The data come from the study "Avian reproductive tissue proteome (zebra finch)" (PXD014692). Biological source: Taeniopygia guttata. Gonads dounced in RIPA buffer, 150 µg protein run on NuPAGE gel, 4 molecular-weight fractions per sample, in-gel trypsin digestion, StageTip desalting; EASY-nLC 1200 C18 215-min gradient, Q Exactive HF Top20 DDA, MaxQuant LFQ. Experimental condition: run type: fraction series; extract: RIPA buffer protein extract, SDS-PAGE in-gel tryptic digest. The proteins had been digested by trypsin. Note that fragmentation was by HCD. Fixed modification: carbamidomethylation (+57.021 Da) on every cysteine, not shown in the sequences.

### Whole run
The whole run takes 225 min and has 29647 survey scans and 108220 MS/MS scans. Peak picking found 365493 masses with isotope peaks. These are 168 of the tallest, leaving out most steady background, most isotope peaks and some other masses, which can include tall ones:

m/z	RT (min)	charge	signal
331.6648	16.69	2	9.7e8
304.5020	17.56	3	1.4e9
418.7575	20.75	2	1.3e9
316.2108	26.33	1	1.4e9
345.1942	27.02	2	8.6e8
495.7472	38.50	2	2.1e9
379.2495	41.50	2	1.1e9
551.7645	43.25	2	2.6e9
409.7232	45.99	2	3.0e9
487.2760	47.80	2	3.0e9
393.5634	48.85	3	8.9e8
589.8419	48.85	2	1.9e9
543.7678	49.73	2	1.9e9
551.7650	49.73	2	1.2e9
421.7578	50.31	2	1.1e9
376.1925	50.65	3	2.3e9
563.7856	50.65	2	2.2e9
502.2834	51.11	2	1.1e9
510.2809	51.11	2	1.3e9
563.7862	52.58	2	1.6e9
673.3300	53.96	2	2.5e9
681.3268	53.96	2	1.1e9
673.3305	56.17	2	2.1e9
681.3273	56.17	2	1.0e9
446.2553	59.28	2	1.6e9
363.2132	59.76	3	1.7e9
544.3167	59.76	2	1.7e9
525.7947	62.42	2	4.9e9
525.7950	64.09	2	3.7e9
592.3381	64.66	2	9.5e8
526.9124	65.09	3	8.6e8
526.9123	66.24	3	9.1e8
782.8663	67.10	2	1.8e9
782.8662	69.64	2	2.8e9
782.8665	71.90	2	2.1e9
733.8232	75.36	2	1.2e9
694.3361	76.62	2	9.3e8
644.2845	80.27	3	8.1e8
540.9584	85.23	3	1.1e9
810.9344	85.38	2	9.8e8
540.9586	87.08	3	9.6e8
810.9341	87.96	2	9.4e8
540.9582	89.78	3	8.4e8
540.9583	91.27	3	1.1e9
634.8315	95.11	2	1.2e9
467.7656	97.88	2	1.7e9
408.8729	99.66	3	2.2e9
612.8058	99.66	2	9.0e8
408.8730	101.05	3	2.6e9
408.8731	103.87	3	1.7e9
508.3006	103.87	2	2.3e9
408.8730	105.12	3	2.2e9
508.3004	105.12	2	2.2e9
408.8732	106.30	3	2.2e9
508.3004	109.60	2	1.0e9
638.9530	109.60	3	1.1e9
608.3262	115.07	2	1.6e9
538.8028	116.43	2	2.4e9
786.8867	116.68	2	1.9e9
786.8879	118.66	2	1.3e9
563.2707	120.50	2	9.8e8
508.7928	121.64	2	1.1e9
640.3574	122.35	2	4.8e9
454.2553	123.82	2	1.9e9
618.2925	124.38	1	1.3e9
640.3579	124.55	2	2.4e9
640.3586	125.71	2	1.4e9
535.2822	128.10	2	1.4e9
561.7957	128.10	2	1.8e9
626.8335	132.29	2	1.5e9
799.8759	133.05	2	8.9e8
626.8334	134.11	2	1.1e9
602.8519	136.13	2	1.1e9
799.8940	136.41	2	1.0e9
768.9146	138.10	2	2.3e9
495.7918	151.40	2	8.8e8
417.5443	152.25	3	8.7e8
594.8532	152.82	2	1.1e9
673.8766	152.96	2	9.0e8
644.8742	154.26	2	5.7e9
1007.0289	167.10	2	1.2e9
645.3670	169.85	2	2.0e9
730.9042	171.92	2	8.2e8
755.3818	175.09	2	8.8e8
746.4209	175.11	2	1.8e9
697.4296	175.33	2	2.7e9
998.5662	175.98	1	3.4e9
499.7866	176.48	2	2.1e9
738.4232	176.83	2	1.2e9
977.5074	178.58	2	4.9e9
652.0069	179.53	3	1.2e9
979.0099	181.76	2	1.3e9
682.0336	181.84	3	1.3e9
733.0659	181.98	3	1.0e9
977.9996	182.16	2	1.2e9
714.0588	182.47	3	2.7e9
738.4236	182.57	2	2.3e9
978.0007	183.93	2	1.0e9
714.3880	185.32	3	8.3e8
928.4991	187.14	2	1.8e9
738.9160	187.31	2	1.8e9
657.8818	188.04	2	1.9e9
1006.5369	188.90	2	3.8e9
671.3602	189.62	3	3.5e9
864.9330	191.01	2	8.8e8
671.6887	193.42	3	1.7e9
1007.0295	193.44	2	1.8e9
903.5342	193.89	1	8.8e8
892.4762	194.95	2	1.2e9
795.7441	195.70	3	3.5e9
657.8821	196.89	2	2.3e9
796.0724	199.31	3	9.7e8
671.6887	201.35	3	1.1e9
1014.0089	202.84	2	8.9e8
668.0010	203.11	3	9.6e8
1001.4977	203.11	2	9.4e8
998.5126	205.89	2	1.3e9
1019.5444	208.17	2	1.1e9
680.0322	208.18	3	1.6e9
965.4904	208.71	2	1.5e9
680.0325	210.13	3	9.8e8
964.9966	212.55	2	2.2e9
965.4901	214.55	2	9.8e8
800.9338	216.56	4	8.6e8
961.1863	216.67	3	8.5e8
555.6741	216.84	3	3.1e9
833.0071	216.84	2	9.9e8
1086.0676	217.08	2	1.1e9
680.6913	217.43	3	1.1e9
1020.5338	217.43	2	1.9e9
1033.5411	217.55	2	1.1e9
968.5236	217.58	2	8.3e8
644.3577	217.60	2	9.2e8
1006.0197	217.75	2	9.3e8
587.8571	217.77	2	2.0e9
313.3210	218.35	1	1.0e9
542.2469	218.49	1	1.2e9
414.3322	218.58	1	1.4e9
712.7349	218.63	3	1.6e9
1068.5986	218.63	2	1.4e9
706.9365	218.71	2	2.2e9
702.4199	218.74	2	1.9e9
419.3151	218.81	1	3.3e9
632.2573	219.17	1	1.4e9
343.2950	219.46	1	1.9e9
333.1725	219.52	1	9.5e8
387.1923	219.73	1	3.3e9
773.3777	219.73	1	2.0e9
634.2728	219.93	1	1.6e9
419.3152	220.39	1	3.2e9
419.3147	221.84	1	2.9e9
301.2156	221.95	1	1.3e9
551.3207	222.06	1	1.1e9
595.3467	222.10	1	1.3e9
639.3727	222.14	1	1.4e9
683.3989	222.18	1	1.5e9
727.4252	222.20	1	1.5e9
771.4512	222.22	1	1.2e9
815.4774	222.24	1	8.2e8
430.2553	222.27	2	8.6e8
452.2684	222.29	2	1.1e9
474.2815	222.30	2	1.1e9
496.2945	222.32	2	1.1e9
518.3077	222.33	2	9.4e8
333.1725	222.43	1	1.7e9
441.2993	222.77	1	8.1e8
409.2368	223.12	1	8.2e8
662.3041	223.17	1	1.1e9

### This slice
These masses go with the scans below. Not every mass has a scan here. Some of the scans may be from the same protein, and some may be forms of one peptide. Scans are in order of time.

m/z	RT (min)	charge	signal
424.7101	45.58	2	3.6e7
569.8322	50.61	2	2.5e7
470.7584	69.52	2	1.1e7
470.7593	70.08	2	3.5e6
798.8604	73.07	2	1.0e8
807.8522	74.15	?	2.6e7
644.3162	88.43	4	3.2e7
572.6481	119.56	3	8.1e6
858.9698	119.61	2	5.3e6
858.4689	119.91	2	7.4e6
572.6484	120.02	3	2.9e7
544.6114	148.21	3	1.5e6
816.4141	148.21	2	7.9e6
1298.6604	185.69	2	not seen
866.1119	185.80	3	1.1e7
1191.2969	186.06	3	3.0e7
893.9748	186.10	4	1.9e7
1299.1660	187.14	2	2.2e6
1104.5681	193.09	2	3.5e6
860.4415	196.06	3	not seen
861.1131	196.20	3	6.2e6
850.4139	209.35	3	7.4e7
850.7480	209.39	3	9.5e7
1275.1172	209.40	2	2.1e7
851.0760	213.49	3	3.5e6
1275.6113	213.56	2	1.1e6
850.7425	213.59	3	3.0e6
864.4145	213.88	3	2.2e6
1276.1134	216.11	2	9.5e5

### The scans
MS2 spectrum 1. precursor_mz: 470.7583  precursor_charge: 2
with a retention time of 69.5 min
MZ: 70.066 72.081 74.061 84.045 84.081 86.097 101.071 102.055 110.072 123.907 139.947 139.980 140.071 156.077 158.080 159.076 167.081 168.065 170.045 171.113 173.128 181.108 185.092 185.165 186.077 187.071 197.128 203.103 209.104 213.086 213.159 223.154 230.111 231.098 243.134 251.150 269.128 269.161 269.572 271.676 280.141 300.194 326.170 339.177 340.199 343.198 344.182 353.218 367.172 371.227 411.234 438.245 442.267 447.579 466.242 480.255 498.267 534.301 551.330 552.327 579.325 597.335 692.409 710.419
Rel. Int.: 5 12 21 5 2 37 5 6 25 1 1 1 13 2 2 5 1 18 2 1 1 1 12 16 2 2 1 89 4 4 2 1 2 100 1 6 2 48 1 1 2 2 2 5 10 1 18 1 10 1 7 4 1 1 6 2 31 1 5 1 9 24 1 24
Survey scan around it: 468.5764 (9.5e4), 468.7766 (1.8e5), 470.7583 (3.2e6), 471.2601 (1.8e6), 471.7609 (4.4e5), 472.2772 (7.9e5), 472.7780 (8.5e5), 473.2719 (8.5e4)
Possible identities: {"TELVSAAHL": "very high, 99%"}
Interpreted peaks:
imm. V 72.081
a1 74.061
imm. E-H2O 84.045
imm. L/I 86.097
imm. E 102.055
imm. H 110.072
int(SA) 159.076
int(AH-CO) 181.108
int(LV-CO) 185.165
a2 203.103
int(AH) 209.104
b2-H2O 213.086
int(LV) 213.159
int(SAA) 230.111
b2 231.098
int(EL) 243.134
y2-H2O 251.150
y2 269.161
int(AAH) 280.141
int(LVS) 300.194
b3-H2O 326.170
y3 340.199
b3 344.182
int(SAAH) 367.172
int(LVSA) 371.227
y4 411.234
y5-H2O 480.255
y5 498.267
y6-H2O 579.325
y6 597.335
y7-H2O 692.409
y7 710.419

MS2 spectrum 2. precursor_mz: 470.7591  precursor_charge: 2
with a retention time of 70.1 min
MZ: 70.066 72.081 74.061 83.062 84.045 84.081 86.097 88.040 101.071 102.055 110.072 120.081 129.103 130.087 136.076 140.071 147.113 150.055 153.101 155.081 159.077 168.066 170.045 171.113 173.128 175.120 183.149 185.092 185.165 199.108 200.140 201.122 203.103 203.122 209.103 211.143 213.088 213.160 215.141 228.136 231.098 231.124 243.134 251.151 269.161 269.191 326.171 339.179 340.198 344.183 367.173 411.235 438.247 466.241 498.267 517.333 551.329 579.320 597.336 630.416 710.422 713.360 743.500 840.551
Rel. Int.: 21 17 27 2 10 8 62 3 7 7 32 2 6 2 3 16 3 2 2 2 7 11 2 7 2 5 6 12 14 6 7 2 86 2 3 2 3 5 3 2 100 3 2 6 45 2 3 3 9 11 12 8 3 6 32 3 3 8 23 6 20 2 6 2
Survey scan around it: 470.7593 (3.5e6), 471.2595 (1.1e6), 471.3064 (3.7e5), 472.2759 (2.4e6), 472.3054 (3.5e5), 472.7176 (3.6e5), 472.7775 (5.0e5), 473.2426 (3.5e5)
Same precursor as scan 1. Recurring here: that scan's b2, b3, y2, y3, y4, y5, y6 and y7.
Possible identities: {"TELVSAAHL": "very high, 99%"}
Interpreted peaks:
imm. V 72.081
a1 74.061
imm. E-H2O 84.045
imm. L/I 86.097
imm. E 102.055
imm. H 110.072
int(SA) 159.077
int(LV-CO) 185.165
a2 203.103
int(AH) 209.103
b2-H2O 213.088
int(LV) 213.160
int(EL-CO) 215.141
b2 231.098
int(EL) 243.134
y2-H2O 251.151
y2 269.161
b3-H2O 326.171
y3 340.198
b3 344.183
int(SAAH) 367.173
y4 411.235
y5 498.267
y6-H2O 579.320
y6 597.336
y7 710.422

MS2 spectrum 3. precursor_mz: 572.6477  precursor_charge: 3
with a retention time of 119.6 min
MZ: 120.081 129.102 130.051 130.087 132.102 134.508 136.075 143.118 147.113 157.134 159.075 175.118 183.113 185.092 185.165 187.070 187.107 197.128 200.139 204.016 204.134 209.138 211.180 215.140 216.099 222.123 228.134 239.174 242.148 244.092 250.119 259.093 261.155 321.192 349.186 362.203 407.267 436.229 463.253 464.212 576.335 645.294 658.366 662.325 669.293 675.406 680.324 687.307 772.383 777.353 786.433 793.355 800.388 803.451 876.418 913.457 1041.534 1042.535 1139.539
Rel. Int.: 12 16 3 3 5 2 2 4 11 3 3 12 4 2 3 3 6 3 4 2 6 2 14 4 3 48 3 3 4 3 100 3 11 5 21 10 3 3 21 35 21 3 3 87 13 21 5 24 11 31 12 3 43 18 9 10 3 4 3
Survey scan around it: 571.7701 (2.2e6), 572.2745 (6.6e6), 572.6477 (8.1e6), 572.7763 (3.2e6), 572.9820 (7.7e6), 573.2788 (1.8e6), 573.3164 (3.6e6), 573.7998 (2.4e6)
Possible identities: {"DRPSSGSLIQVITTGGK": "very high, 99%"}
Interpreted peaks:
y1-H2O 129.102
y1-NH3 130.087
y1 147.113
y2-NH3 187.107
y2 204.134
int(TGG) 216.099
y3 261.155
y4 362.203
y5 463.253
y6 576.335
b7-H2O 669.293
y7 675.406
b7 687.307
y8-NH3 786.433
b8 800.388
y8 803.451
b10 1041.534
b10 isotope 1042.535

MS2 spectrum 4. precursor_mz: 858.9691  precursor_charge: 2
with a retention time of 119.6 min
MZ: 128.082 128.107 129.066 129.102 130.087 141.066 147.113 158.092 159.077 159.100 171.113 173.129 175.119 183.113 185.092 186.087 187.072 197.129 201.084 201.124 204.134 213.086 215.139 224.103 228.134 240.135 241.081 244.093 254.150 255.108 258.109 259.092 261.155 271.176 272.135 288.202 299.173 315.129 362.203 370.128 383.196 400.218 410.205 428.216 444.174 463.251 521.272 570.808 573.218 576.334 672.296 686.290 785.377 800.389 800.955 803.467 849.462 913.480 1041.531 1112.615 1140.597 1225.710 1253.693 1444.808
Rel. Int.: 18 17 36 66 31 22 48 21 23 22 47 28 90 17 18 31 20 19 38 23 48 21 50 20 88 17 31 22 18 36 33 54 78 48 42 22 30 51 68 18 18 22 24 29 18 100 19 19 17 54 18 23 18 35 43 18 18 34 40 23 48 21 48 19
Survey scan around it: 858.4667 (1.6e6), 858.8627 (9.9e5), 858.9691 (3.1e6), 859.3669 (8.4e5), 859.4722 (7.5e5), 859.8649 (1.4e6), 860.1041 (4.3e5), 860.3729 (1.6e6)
Possible identities: {"DRPSSGSLIQVITTGGK via the M+1 peak": "very high, 99%"}
Interpreted peaks:
y1-H2O 129.102
y1-NH3 130.087
y1 147.113
y2 204.134
b2-NH3 255.108
y3 261.155
b2 272.135
y4 362.203
y5 463.251
b10++ 521.272
b11++ 570.808
y6 576.334
b8 800.389
y16++ 800.955
y8 803.467
prec-H2O++ 849.462
b9 913.480
b10 1041.531
b11 1140.597
b12 1253.693
y15 1444.808

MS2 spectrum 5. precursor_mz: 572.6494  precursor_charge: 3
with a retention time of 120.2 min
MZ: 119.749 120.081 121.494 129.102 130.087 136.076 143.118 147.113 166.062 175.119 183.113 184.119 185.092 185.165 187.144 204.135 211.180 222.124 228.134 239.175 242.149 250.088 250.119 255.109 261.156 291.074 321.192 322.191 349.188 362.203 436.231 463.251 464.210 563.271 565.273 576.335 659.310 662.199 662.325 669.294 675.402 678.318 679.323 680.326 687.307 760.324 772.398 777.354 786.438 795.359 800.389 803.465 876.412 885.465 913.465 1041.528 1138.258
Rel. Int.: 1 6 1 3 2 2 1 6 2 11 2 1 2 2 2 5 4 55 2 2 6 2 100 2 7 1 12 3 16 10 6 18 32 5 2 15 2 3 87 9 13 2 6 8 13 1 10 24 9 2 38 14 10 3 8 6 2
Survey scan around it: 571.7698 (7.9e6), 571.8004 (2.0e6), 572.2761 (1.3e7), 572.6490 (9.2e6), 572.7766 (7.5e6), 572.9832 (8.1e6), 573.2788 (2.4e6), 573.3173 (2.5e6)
Same precursor as scan 3. The peaks in common include scan 3's y1, y2, y3, y4, y5, y6, y7 and y8.
Possible identities: {"DRPSSGSLIQVITTGGK": "very high, 99%"}
Interpreted peaks:
y1-H2O 129.102
y1-NH3 130.087
y1 147.113
y2 204.135
b2-NH3 255.109
y3 261.156
y4 362.203
y5 463.251
y6 576.335
a7 659.310
b7-H2O 669.294
y7 675.402
b7 687.307
a8 772.398
y8-NH3 786.438
b8 800.389
y8 803.465
b9 913.465
b10 1041.528

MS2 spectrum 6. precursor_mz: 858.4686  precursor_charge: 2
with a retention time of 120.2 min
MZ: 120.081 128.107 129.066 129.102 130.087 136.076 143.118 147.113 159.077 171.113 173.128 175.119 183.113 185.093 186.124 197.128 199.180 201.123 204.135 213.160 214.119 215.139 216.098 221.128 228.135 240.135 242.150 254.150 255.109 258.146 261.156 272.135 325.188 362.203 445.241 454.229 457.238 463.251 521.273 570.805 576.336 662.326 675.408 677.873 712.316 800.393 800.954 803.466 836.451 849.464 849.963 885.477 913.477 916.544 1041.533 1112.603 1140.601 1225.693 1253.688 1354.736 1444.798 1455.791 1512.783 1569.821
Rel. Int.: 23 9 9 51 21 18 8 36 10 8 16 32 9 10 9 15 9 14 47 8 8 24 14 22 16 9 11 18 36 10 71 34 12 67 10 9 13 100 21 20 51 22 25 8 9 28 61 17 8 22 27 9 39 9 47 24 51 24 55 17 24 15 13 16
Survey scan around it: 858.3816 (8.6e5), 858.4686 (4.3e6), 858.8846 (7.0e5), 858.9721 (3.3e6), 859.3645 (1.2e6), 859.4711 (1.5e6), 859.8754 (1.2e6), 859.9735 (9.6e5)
The same neutral mass as scan 3, at another charge. The peaks in common include scan 3's y1, y2, y3, y4, y5, y6, y7 and y8.
Possible identities: {"DRPSSGSLIQVITTGGK": "very high, 99%"}
Interpreted peaks:
y1-H2O 129.102
y1-NH3 130.087
y1 147.113
int(TG) 159.077
int(SL-CO) 173.128
int(SL-H2O) 183.113
int(PS) 185.093
y2-H2O 186.124
int(IT-H2O) 197.128
int(SL) 201.123
y2 204.135
int(VI) 213.160
int(IT) 215.139
int(TGG) 216.098
int(QV) 228.135
int(GSL-H2O) 240.135
int(IQ) 242.150
b2-NH3 255.109
int(GSL) 258.146
y3 261.156
b2 272.135
y4 362.203
y5-H2O 445.241
b9++ 457.238
y5 463.251
b10++ 521.273
b11++ 570.805
y6 576.336
y7 675.408
b13++ 677.873
b8 800.393
y16++ 800.954
y8 803.466
prec-H2O++ 849.464
prec-NH3++ 849.963
a9 885.477
b9 913.477
y9 916.544
b10 1041.533
a11 1112.603
b11 1140.601
a12 1225.693
b12 1253.688
b13 1354.736
y15 1444.798
b14 1455.791
b16 1569.821

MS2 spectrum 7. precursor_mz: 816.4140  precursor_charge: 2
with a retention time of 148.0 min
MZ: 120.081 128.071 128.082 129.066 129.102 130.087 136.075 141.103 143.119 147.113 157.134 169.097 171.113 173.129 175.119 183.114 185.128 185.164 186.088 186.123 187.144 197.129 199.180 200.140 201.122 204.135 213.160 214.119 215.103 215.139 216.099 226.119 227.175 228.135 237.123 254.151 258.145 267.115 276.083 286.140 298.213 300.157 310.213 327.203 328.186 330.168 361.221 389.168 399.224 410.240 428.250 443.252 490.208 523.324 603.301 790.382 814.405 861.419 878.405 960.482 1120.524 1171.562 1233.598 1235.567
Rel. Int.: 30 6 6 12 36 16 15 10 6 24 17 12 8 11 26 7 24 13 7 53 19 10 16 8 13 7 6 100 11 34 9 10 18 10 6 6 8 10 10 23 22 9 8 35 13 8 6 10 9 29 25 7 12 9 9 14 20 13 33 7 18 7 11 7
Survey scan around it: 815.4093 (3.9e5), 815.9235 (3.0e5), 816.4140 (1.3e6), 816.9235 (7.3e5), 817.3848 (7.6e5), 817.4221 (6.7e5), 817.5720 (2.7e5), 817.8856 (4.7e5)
Possible identities: {"VDAILCVAGGWAGGSAK": "very high, 99%"}
Interpreted peaks:
y1-H2O 129.102
y1-NH3 130.087
y1 147.113
y2-H2O 200.140
y2-NH3 201.122
b2 215.103
a3 258.145
b3 286.140
b4 399.224
y9 790.382
y10 861.419
y11 960.482
y12 1120.524
y13 1233.598

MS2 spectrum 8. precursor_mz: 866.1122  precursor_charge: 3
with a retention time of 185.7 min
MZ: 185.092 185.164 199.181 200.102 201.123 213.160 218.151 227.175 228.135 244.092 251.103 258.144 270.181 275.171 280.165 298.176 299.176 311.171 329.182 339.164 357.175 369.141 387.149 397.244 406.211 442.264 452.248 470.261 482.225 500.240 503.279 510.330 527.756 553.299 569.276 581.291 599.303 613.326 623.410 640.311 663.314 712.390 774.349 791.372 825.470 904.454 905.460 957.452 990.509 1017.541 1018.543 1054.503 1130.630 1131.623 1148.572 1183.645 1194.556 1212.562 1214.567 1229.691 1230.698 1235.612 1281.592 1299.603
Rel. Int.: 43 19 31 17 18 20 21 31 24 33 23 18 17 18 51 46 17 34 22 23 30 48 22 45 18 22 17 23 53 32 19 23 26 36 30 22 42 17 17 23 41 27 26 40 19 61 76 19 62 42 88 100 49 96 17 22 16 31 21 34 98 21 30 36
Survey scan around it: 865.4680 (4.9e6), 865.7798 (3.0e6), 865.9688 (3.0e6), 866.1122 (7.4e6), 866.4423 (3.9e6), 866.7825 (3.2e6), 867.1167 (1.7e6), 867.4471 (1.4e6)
Possible identities: {"EGGLLTLTGAQAALSGTPGM(ox)IAYGMAK via the M+1 peak": "high, 85%"}
Interpreted peaks:
y2-NH3 201.123
y2 218.151
int(GGL) 228.135
b3 244.092
int(LSG) 258.144
a4 329.182
b4-H2O 339.164
b4 357.175
y4 406.211
a5 442.264
b5-H2O 452.248
b5 470.261
y10++ 527.756
b6-H2O 553.299
y5 569.276
y6 640.311
y9 957.452
y10-CH4SO 990.509
y10 1054.503
y12-CH4SO 1148.572
y12-H2O 1194.556
y12 1212.562
y13-CH4SO 1235.612
y13-H2O 1281.592
y13 1299.603

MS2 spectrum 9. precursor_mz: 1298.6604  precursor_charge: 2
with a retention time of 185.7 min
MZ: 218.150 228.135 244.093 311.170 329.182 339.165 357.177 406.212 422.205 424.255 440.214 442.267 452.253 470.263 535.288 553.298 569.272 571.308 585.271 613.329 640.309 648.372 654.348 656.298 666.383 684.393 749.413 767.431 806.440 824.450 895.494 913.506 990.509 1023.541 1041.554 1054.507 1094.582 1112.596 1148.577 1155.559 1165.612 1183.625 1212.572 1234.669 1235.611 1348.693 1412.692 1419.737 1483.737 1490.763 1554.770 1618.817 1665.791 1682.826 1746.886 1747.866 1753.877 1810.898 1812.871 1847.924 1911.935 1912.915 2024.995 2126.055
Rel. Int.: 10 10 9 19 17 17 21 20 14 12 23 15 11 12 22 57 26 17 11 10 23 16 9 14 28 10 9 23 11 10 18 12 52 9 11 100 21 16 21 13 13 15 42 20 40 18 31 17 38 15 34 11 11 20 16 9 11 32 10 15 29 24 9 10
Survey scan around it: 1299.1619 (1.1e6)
Possible identities: {"EGGLLTLTGAQAALSGTPGM(ox)IAYGMAK via the M+1 peak": "low, 55%", "EGGLLTLTGAQAALSGTP(ox)GMIAYGMAK via the M+1 peak": "very low, 25%", "EGGLLTLTGAQAALSGTPGMIAYGM(ox)AK via the M+1 peak": "very low, 15%"}
Interpreted peaks for the leading candidate:
y2 218.150
int(GGL) 228.135
b3 244.093
a4 329.182
b4-H2O 339.165
b4 357.177
y4 406.212
a5 442.267
b5-H2O 452.253
b5 470.263
b6-H2O 553.298
y5 569.272
b6 571.308
y6 640.309
b7-H2O 666.383
b7 684.393
b8-H2O 767.431
b9-H2O 824.450
b10-H2O 895.494
b10 913.506
y10-CH4SO 990.509
b11-H2O 1023.541
b11 1041.554
y10 1054.507
b12-H2O 1094.582
b12 1112.596
y12-CH4SO 1148.577
y11 1155.559
b13-H2O 1165.612
b13 1183.625
y12 1212.572
y13-CH4SO 1235.611
y14-CH4SO 1348.693
y14 1412.692
y15-CH4SO 1419.737
y15 1483.737
y16-CH4SO 1490.763
y16 1554.770
y17-CH4SO 1618.817
y17-NH3 1665.791
y17 1682.826
y19-CH4SO 1746.886
y18 1753.877
y19 1810.898
y20-CH4SO 1847.924
y20 1911.935
y21 2024.995
y22 2126.055

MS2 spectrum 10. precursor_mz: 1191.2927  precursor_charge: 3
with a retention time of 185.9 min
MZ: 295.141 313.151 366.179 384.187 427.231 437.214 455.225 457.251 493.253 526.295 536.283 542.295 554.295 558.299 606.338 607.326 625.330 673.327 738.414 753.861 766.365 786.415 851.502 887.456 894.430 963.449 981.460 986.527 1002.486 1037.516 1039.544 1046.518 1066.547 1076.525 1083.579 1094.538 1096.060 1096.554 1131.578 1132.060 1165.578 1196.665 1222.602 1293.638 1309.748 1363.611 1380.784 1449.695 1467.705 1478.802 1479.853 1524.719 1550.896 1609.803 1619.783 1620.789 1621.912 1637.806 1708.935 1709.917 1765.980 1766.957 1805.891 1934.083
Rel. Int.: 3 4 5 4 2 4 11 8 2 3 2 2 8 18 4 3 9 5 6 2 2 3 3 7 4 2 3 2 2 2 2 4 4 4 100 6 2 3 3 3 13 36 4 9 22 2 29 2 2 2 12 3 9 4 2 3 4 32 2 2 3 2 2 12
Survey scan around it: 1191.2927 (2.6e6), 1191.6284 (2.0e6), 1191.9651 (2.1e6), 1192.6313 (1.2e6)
Possible identities: {"GAVHQLCQSLAGASSGLPAGSAAVAILPVTLDTPANR via the M+1 peak": "very high, 99%"}
Interpreted peaks:
int(PAGS) 313.151
int(TPAN) 384.187
int(PAGSAA) 455.225
y4 457.251
b5 493.253
y10++ 542.295
y5 558.299
b6 606.338
y6 673.327
b16-H2O++ 753.861
b7 766.365
y7 786.415
y8 887.456
b8 894.430
b9-H2O 963.449
b9 981.460
y9 986.527
b22-NH3++ 1002.486
b23-H2O++ 1037.516
b23++ 1046.518
y10-NH3 1066.547
b10-H2O 1076.525
y10 1083.579
b10 1094.538
b24++ 1096.060
b24++ isotope 1096.554
b25++ 1131.578
b11 1165.578
y11 1196.665
b12 1222.602
b13 1293.638
y12 1309.748
y13 1380.784
b15-H2O 1449.695
b15 1467.705
y14 1479.853
b16 1524.719
y15 1550.896
a17 1609.803
b17-H2O 1619.783
b17-NH3 1620.789
y16 1621.912
b17 1637.806
y18 1765.980
b19 1805.891
y20 1934.083

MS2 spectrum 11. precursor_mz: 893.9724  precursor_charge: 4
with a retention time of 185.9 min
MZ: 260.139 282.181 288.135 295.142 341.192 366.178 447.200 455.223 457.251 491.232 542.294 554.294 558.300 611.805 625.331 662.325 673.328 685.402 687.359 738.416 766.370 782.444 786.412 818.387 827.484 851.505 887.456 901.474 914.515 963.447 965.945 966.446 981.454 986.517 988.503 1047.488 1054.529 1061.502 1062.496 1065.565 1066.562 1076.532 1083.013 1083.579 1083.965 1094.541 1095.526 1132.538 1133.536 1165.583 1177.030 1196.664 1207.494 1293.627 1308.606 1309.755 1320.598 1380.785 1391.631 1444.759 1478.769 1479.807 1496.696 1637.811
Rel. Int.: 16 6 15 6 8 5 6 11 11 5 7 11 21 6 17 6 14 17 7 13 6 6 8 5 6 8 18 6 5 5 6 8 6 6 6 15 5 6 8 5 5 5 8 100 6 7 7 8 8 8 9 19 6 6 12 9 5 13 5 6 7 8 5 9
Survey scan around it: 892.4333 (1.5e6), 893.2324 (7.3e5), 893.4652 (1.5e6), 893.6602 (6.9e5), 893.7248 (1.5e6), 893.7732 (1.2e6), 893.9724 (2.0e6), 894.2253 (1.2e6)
Possible identities: {"GAVHQLCQSLAGASSGLPAGSAAVAILPVTLDTPANR via the M+2 peak": "high, 90%"}
Interpreted peaks:
int(LPA) 282.181
int(PAGSAA) 455.223
y4 457.251
b9++ 491.232
y10++ 542.294
y5 558.300
b12++ 611.805
y6 673.328
b7 766.370
y7 786.412
y8 887.456
b9-H2O 963.447
b9 981.454
y9 986.517
y10-H2O 1065.565
y10-NH3 1066.562
b10-H2O 1076.532
y10 1083.579
b10 1094.541
b11 1165.583
y11 1196.664
b13 1293.627
y12 1309.755
y13 1380.785
b17 1637.811

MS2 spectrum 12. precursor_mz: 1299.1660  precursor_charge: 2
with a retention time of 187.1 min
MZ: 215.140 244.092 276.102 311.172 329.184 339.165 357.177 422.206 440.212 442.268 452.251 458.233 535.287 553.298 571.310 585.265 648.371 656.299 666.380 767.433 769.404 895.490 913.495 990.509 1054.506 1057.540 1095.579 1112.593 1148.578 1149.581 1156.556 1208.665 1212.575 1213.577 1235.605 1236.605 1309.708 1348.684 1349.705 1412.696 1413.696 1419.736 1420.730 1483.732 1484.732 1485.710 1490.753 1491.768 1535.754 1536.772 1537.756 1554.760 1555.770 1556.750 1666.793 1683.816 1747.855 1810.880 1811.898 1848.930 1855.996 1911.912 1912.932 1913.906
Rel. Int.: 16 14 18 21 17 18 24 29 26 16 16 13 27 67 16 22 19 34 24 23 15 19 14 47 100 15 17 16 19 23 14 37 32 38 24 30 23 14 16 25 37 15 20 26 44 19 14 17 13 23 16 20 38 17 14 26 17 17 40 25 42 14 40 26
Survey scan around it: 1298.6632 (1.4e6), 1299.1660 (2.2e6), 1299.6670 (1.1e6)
Possible identities: {"EGGLLTLTGAQAALSGTPGMIAYGM(ox)AK via the M+2 peak": "very high, 99%"}
Interpreted peaks:
int(LT) 215.140
b3 244.092
int(GM(ox)A) 276.102
a4 329.184
b4-H2O 339.165
b4 357.177
y4 422.206
b5-H2O 452.251
b6-H2O 553.298
b6 571.310
y5 585.265
y6 656.299
b7-H2O 666.380
b8-H2O 767.433
b10-H2O 895.490
b10 913.495
y10-CH4SO 990.509
y10 1054.506
b12-NH3 1095.579
b12 1112.593
y12-CH4SO 1148.578
y12-CH4SO isotope 1149.581
y12 1212.575
y12 isotope 1213.577
y13-CH4SO 1235.605
y13-CH4SO isotope 1236.605
y14-CH4SO 1348.684
y14 1412.696
y14 isotope 1413.696
y15-CH4SO 1419.736
y15-CH4SO isotope 1420.730
y15 1483.732
y15 isotope 1484.732
y16-H2O 1536.772
y16-NH3 1537.756
y16 1554.760
y16 isotope 1555.770
y19 1810.880
y19 isotope 1811.898
y20 1911.912

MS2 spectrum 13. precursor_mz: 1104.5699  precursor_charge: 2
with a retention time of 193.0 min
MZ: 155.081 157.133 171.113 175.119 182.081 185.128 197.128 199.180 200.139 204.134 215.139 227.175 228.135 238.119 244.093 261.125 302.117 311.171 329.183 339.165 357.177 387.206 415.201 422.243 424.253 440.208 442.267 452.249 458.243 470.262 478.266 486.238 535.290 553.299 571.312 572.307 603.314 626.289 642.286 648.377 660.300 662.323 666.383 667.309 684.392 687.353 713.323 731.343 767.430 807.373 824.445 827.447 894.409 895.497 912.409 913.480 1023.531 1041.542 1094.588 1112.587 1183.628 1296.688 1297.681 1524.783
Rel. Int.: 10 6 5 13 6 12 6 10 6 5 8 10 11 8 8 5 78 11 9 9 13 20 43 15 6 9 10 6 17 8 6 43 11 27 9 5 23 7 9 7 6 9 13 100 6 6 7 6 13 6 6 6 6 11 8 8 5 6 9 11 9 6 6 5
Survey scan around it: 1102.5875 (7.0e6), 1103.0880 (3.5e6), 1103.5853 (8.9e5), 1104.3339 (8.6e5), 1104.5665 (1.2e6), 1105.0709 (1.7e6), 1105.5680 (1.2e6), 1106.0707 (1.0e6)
Possible identities: {"EGGLLTLTGAQAALSGTPGM(ox)IAY": "low, 60%", "EGGLLTLTGAQAALSGTP(ox)GMIAY": "low, 40%"}
Interpreted peaks for the leading candidate:
y1 182.081
int(GGL) 228.135
b3 244.093
int(PGM(ox)) 302.117
a4 329.183
b4-H2O 339.165
b4 357.177
int(PGM(ox)I) 415.201
a5 442.267
b5-H2O 452.249
b5 470.262
int(PGM(ox)IA) 486.238
b6-H2O 553.299
b6 571.312
y6-CH4SO 603.314
b7-H2O 666.383
y6 667.309
b7 684.392
b8-H2O 767.430
y8-H2O 807.373
b9-H2O 824.445
y9-H2O 894.409
b10-H2O 895.497
y9 912.409
b11-H2O 1023.531
b11 1041.542
b12-H2O 1094.588
b12 1112.587
b13 1183.628
b17-NH3 1524.783

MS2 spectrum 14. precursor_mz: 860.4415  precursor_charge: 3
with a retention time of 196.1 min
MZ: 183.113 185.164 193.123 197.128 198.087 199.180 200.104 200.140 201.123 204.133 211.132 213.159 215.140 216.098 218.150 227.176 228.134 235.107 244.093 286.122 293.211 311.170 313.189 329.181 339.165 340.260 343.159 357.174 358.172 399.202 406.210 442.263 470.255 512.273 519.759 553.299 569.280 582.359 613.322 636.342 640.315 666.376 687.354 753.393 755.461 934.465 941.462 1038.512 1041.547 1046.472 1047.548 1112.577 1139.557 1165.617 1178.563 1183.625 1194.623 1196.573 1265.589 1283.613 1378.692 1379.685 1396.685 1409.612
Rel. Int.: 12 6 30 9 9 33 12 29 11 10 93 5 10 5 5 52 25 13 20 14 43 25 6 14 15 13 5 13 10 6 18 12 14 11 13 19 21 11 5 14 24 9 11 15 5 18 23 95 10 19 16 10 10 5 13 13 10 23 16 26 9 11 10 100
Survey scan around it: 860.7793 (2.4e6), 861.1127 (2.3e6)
Possible identities: {"EGGLLTLTGAQAALSGTPGMIAYGMAK": "very high, 99%"}
Interpreted peaks:
y2-H2O 200.140
y2-NH3 201.123
a3 216.098
y2 218.150
int(GGL) 228.134
b3 244.093
int(PGM) 286.122
a4 329.181
b4-H2O 339.165
int(SGTP) 343.159
b4 357.174
int(TGAQ) 358.172
int(PGMI) 399.202
y4 406.210
a5 442.263
b5 470.255
y10++ 519.759
b6-H2O 553.299
y5 569.280
y6 640.315
b7-H2O 666.376
y7 753.393
y9 941.462
y10 1038.512
b11 1041.547
b12 1112.577
y11 1139.557
b13-H2O 1165.617
y12-H2O 1178.563
b13 1183.625
y12 1196.573
y13-H2O 1265.589
y13 1283.613
y14-H2O 1378.692
y14-NH3 1379.685
y14 1396.685

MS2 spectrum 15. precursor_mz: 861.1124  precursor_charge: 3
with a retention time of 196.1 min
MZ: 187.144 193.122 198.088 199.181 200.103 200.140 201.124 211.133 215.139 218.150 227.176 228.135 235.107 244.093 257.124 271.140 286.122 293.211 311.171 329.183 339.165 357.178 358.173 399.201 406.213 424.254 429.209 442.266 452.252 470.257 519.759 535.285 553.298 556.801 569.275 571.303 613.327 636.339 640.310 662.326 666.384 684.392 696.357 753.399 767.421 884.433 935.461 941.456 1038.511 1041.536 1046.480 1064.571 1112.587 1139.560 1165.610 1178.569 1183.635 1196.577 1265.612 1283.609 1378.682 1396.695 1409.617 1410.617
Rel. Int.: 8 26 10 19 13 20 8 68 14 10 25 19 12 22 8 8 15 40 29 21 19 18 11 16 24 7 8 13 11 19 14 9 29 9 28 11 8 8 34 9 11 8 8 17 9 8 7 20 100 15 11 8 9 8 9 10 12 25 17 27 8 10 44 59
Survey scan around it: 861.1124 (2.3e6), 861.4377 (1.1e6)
Possible identities: {"EGGLLTLTGAQAALSGTPGMIAYGMAK via the M+2 peak": "very high, 99%"}
Interpreted peaks:
int(LT-CO) 187.144
int(LL-CO) 199.181
int(AQ) 200.103
y2-H2O 200.140
y2-NH3 201.124
int(LT) 215.139
y2 218.150
int(LL) 227.176
int(GGL) 228.135
int(AY) 235.107
b3 244.093
int(GAQ) 257.124
int(AQA) 271.140
int(PGM) 286.122
a4 329.183
b4-H2O 339.165
b4 357.178
int(TGAQ) 358.173
y4 406.213
a5 442.266
b5-H2O 452.252
b5 470.257
y10++ 519.759
b6-H2O 553.298
y5 569.275
b6 571.303
y6 640.310
b7-H2O 666.384
b7 684.392
y7 753.399
b8-H2O 767.421
y8 884.433
y9 941.456
y10 1038.511
b12 1112.587
y11 1139.560
b13-H2O 1165.610
y12-H2O 1178.569
b13 1183.635
y12 1196.577
y13-H2O 1265.612
y13 1283.609
y14-H2O 1378.682
y14 1396.695

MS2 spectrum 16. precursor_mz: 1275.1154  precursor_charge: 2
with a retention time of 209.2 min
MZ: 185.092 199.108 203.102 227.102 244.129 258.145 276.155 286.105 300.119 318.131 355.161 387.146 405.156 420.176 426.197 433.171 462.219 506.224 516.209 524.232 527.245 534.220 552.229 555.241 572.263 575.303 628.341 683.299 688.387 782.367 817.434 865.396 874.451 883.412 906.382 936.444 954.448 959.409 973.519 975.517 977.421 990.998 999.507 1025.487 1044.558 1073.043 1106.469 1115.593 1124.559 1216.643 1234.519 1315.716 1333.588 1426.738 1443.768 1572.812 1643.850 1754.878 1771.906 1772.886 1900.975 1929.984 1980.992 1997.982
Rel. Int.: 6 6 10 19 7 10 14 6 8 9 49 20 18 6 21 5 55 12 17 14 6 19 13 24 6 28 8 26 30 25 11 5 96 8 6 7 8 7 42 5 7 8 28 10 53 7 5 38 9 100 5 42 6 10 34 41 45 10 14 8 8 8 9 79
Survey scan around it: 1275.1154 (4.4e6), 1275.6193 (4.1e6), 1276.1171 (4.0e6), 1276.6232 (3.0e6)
Possible identities: {"TTDSFPEQAEQVTAAVGELLGEEK": "very high, 99%"}
Interpreted peaks:
b2-H2O 185.092
int(PE-CO) 199.108
b2 203.102
int(PE) 227.102
int(TAA) 244.129
y2-H2O 258.145
y2 276.155
b3-H2O 300.119
b3 318.131
int(PEQ) 355.161
b4-H2O 387.146
int(PEQA) 426.197
y4 462.219
a5 524.232
b5-H2O 534.220
b5 552.229
int(PEQAE) 555.241
y5 575.303
int(PEQAEQ) 683.299
y6 688.387
y7 817.434
y8 874.451
b8 906.382
b9-H2O 959.409
y9 973.519
b9 977.421
y19-NH3++ 990.998
y19++ 999.507
y10 1044.558
y20++ 1073.043
b10 1106.469
y11 1115.593
y12 1216.643
b11 1234.519
y13 1315.716
b12 1333.588
y14-NH3 1426.738
y14 1443.768
y15 1572.812
y16 1643.850
y17-NH3 1754.878
y17 1771.906
y19-NH3 1980.992

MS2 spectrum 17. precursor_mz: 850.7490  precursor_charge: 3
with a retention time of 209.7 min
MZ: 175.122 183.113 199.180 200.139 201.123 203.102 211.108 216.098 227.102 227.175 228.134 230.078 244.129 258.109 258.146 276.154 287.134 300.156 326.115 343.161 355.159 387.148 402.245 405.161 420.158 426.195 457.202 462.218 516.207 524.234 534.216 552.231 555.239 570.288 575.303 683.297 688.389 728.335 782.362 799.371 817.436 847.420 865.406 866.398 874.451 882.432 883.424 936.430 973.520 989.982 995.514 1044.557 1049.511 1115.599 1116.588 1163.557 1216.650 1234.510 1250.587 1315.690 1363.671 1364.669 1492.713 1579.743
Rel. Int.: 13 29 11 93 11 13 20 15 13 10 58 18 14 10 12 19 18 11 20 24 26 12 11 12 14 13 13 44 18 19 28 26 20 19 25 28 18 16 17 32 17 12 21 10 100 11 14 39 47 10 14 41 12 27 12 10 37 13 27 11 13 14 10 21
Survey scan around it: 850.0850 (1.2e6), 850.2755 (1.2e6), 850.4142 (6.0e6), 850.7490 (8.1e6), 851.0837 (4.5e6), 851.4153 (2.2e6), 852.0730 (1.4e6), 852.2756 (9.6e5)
Possible identities: {"TTDSFPEQAEQVTAAVGELLGEEK via the M+1 peak": "very high, 99%"}
Interpreted peaks:
b2 203.102
int(AVG) 228.134
int(TAA) 244.129
y2-H2O 258.146
y2 276.154
int(GEL) 300.156
int(PEQ) 355.159
b4-H2O 387.148
b4 405.161
int(PEQA) 426.195
int(QAEQ) 457.202
y4 462.218
a5 524.234
b5-H2O 534.216
b5 552.231
int(PEQAE) 555.239
y5 575.303
int(PEQAEQ) 683.297
y6 688.389
y7 817.436
y8 874.451
y9 973.520
y10 1044.557
y11 1115.599
y12 1216.650
b11 1234.510
y13 1315.690

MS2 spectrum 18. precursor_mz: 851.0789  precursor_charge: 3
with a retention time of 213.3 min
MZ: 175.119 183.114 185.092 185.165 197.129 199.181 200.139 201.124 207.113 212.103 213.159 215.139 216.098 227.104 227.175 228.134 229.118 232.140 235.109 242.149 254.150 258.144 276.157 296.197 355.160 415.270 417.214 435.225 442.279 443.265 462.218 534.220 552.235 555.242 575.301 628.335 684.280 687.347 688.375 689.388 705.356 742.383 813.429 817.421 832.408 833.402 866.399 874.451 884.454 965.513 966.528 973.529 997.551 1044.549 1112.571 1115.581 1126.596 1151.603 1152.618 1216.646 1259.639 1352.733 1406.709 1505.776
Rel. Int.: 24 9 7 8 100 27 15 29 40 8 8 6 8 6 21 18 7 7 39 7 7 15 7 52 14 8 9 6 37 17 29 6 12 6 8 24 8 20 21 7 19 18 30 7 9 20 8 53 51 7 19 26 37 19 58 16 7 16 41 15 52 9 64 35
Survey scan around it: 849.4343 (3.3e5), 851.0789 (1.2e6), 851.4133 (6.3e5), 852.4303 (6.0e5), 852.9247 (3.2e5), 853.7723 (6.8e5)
Possible identities: {"TTDSFPEQAEQVTAAVGELLGEEK via the M+2 peak": "moderate, 70%", "TTDSFPEQAEQ(deam)VTAAVGELLGEEK via the M+1 peak": "very low, 10%", "TTDSFPEQ(deam)AEQVTAAVGELLGEEK via the M+1 peak": "very low, 10%"}
Interpreted peaks for the leading candidate:
b2-H2O 185.092
int(AVG) 228.134
int(AAV) 242.149
y2-H2O 258.144
y2 276.157
int(PEQ) 355.160
y4 462.218
b5-H2O 534.220
b5 552.235
int(PEQAE) 555.242
y5 575.301
y6 688.375
y16-H2O++ 813.429
y7 817.421
y8 874.451
y9 973.529
y10 1044.549
y11 1115.581
y12 1216.646

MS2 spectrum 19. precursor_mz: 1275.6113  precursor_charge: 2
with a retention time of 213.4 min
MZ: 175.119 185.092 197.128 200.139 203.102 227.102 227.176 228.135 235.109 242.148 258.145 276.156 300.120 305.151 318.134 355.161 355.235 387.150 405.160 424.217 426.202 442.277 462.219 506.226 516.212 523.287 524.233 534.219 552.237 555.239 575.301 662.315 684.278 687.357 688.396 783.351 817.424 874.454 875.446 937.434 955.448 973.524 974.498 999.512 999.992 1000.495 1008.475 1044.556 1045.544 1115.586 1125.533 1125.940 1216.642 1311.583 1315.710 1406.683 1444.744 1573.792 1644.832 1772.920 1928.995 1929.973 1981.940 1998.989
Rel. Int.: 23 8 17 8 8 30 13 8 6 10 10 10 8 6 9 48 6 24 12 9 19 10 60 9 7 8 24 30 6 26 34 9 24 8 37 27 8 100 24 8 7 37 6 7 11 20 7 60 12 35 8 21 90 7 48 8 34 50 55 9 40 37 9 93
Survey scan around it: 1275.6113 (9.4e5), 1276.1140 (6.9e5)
Against scan 16, this peptide measures about 0.99 Da heavier. The peaks in common include scan 16's y6, y7, y8, y9, y10, y11, y12 and y13. Moved by the same mass, divided by the ion's charge: scan 16's y14 to 1444.744, y15 to 1573.792, y16 to 1644.832, y17 to 1772.920, y19++ to 999.992.
Possible identities: {"TTDSFPEQAEQ(deam)VTAAVGELLGEEK": "very high, 99%"}
Interpreted peaks:
b2-H2O 185.092
b2 203.102
int(PE) 227.102
int(LL) 227.176
int(AVG) 228.135
int(SF) 235.109
int(AAV) 242.148
y2-H2O 258.145
y2 276.156
b3-H2O 300.120
b3 318.134
int(PEQ) 355.161
b4-H2O 387.150
b4 405.160
int(PEQA) 426.202
y4 462.219
a5 524.233
b5-H2O 534.219
b5 552.237
int(PEQAE) 555.239
y5 575.301
int(PEQAEQ(deam)) 684.278
y6 688.396
y7 817.424
y8 874.454
y9 973.524
y19++ 999.992
y19++ isotope 1000.495
y10 1044.556
y11 1115.586
y12 1216.642
y13 1315.710
y14 1444.744
y15 1573.792
y16 1644.832
y17 1772.920
y19-NH3 1981.940
y19 1998.989

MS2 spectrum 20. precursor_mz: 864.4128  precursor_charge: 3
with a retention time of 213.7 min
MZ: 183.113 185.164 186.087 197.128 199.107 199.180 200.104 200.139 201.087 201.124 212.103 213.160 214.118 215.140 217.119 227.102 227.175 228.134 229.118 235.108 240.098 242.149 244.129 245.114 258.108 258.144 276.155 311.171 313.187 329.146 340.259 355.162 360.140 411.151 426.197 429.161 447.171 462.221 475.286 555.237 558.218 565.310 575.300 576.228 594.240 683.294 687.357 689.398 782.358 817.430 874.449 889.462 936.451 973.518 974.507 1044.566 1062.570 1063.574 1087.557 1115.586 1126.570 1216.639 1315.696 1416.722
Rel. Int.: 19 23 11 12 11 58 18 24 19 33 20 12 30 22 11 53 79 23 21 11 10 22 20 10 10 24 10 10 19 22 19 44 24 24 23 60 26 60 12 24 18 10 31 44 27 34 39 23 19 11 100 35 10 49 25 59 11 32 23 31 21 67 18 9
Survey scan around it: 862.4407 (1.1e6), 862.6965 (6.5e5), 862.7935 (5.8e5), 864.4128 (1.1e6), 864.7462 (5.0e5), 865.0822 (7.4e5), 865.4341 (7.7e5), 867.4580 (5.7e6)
Against scan 16, this peptide measures about 42.00 Da heavier. The peaks in common include scan 16's y5, y7, y8, y9, y10, y11, y12 and y13. Shifted by that mass: scan 16's b3 to 360.140, b5 to 594.240.
Possible identities: {"(ac)-TTDSFPEQAEQVTAAVGELLGEEK": "high, 90%"}
Interpreted peaks:
int(VT-H2O) 183.113
int(LL-CO) 199.180
int(QA) 200.104
int(QV-CO) 200.139
int(AE) 201.087
int(VT) 201.124
a2 217.119
b2-H2O 227.102
int(LL) 227.175
int(QV) 228.134
int(SF) 235.108
int(EQ-H2O) 240.098
int(AAV) 242.149
int(TAA) 244.129
b2 245.114
int(EQ) 258.108
y2-H2O 258.144
y2 276.155
int(EQA) 329.146
int(PEQ) 355.162
b3 360.140
int(PEQA) 426.197
b4-H2O 429.161
b4 447.171
y4 462.221
int(PEQAE) 555.237
y5 575.300
b5-H2O 576.228
b5 594.240
int(PEQAEQ) 683.294
y7 817.430
y8 874.449
y9 973.518
y10 1044.566
y11 1115.586
y12 1216.639
y13 1315.696

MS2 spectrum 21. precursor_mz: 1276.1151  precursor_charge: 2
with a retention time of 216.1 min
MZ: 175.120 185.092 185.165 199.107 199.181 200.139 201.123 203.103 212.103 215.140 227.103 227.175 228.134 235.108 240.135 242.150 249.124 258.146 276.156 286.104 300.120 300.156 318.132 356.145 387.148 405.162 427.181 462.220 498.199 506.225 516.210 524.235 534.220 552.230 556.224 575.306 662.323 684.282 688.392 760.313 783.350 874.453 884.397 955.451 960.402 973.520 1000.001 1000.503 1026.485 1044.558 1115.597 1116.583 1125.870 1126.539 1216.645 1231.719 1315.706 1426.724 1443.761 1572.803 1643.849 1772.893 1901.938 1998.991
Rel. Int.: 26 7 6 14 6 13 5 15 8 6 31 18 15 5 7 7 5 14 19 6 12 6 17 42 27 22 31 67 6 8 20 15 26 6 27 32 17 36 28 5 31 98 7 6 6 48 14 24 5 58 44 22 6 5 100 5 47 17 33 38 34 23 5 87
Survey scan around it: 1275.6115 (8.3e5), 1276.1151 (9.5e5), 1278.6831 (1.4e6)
Possible identities: {"TTDSFPEQ(deam)AEQVTAAVGELLGEEK via the M+1 peak": "high, 90%"}
Interpreted peaks:
b2-H2O 185.092
int(PE-CO) 199.107
int(LL-CO) 199.181
int(QV-CO) 200.139
int(VT) 201.123
b2 203.103
int(PE) 227.103
int(LL) 227.175
int(QV) 228.134
int(SF) 235.108
int(AAV) 242.150
y2-H2O 258.146
y2 276.156
b3-H2O 300.120
int(GEL) 300.156
b3 318.132
int(PEQ(deam)) 356.145
b4-H2O 387.148
b4 405.162
int(PEQ(deam)A) 427.181
y4 462.220
a5 524.235
b5-H2O 534.220
b5 552.230
int(PEQ(deam)AE) 556.224
y5 575.306
int(PEQ(deam)AEQ) 684.282
y6 688.392
b7-H2O 760.313
y8 874.453
b9-H2O 960.402
y9 973.520
y19++ 1000.001
y19++ isotope 1000.503
y10 1044.558
y11 1115.597
y12 1216.645
y13 1315.706
y14 1443.761
y15 1572.803
y16 1643.849
y17 1772.893
y18 1901.938
y19 1998.991

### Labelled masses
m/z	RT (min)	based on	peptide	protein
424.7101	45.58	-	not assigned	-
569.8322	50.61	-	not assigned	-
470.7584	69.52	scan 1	TELVSAAHL	QDPR
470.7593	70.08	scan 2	TELVSAAHL	QDPR
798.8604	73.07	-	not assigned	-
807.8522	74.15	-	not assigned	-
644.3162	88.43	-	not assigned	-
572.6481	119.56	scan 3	DRPSSGSLIQVITTGGK	QDPR
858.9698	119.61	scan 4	DRPSSGSLIQVITTGGK via the M+1 peak	QDPR
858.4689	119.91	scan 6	DRPSSGSLIQVITTGGK	QDPR
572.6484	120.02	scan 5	DRPSSGSLIQVITTGGK	QDPR
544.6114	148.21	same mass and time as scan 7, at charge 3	VDAILCVAGGWAGGSAK	QDPR
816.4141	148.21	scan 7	VDAILCVAGGWAGGSAK	QDPR
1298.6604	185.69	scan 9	EGGLLTLTGAQAALSGTPGM(ox)IAYGMAK via the M+1 peak (site uncertain)	QDPR
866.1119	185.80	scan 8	EGGLLTLTGAQAALSGTPGM(ox)IAYGMAK via the M+1 peak	QDPR
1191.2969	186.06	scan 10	GAVHQLCQSLAGASSGLPAGSAAVAILPVTLDTPANR via the M+1 peak	QDPR
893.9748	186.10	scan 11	GAVHQLCQSLAGASSGLPAGSAAVAILPVTLDTPANR via the M+2 peak	QDPR
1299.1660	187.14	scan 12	EGGLLTLTGAQAALSGTPGMIAYGM(ox)AK via the M+2 peak	QDPR
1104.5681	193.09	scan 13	EGGLLTLTGAQAALSGTPGM(ox)IAY (site uncertain)	QDPR
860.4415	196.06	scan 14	EGGLLTLTGAQAALSGTPGMIAYGMAK	QDPR
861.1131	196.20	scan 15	EGGLLTLTGAQAALSGTPGMIAYGMAK via the M+2 peak	QDPR
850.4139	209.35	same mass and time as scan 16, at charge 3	TTDSFPEQAEQVTAAVGELLGEEK	QDPR
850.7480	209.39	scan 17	TTDSFPEQAEQVTAAVGELLGEEK via the M+1 peak	QDPR
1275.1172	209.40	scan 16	TTDSFPEQAEQVTAAVGELLGEEK	QDPR
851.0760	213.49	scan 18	TTDSFPEQAEQVTAAVGELLGEEK via the M+2 peak (uncertain)	QDPR
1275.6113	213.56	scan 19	TTDSFPEQAEQ(deam)VTAAVGELLGEEK	QDPR
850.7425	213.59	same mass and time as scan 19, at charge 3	TTDSFPEQAEQ(deam)VTAAVGELLGEEK	QDPR
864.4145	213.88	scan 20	(ac)-TTDSFPEQAEQVTAAVGELLGEEK	QDPR
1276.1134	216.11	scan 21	TTDSFPEQ(deam)AEQVTAAVGELLGEEK via the M+1 peak	QDPR

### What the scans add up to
- Scans 1, 2, 3, 4, 5, 6, 7, 8, 9, 10, 11, 12, 13, 14, 15, 16, 17, 18, 19, 20 and 21: 7 peptides of Dihydropteridine reductase (QDPR, A0A674G857). These scans cover residues 92-132, 164-227 and 256-281 of its 281 residues.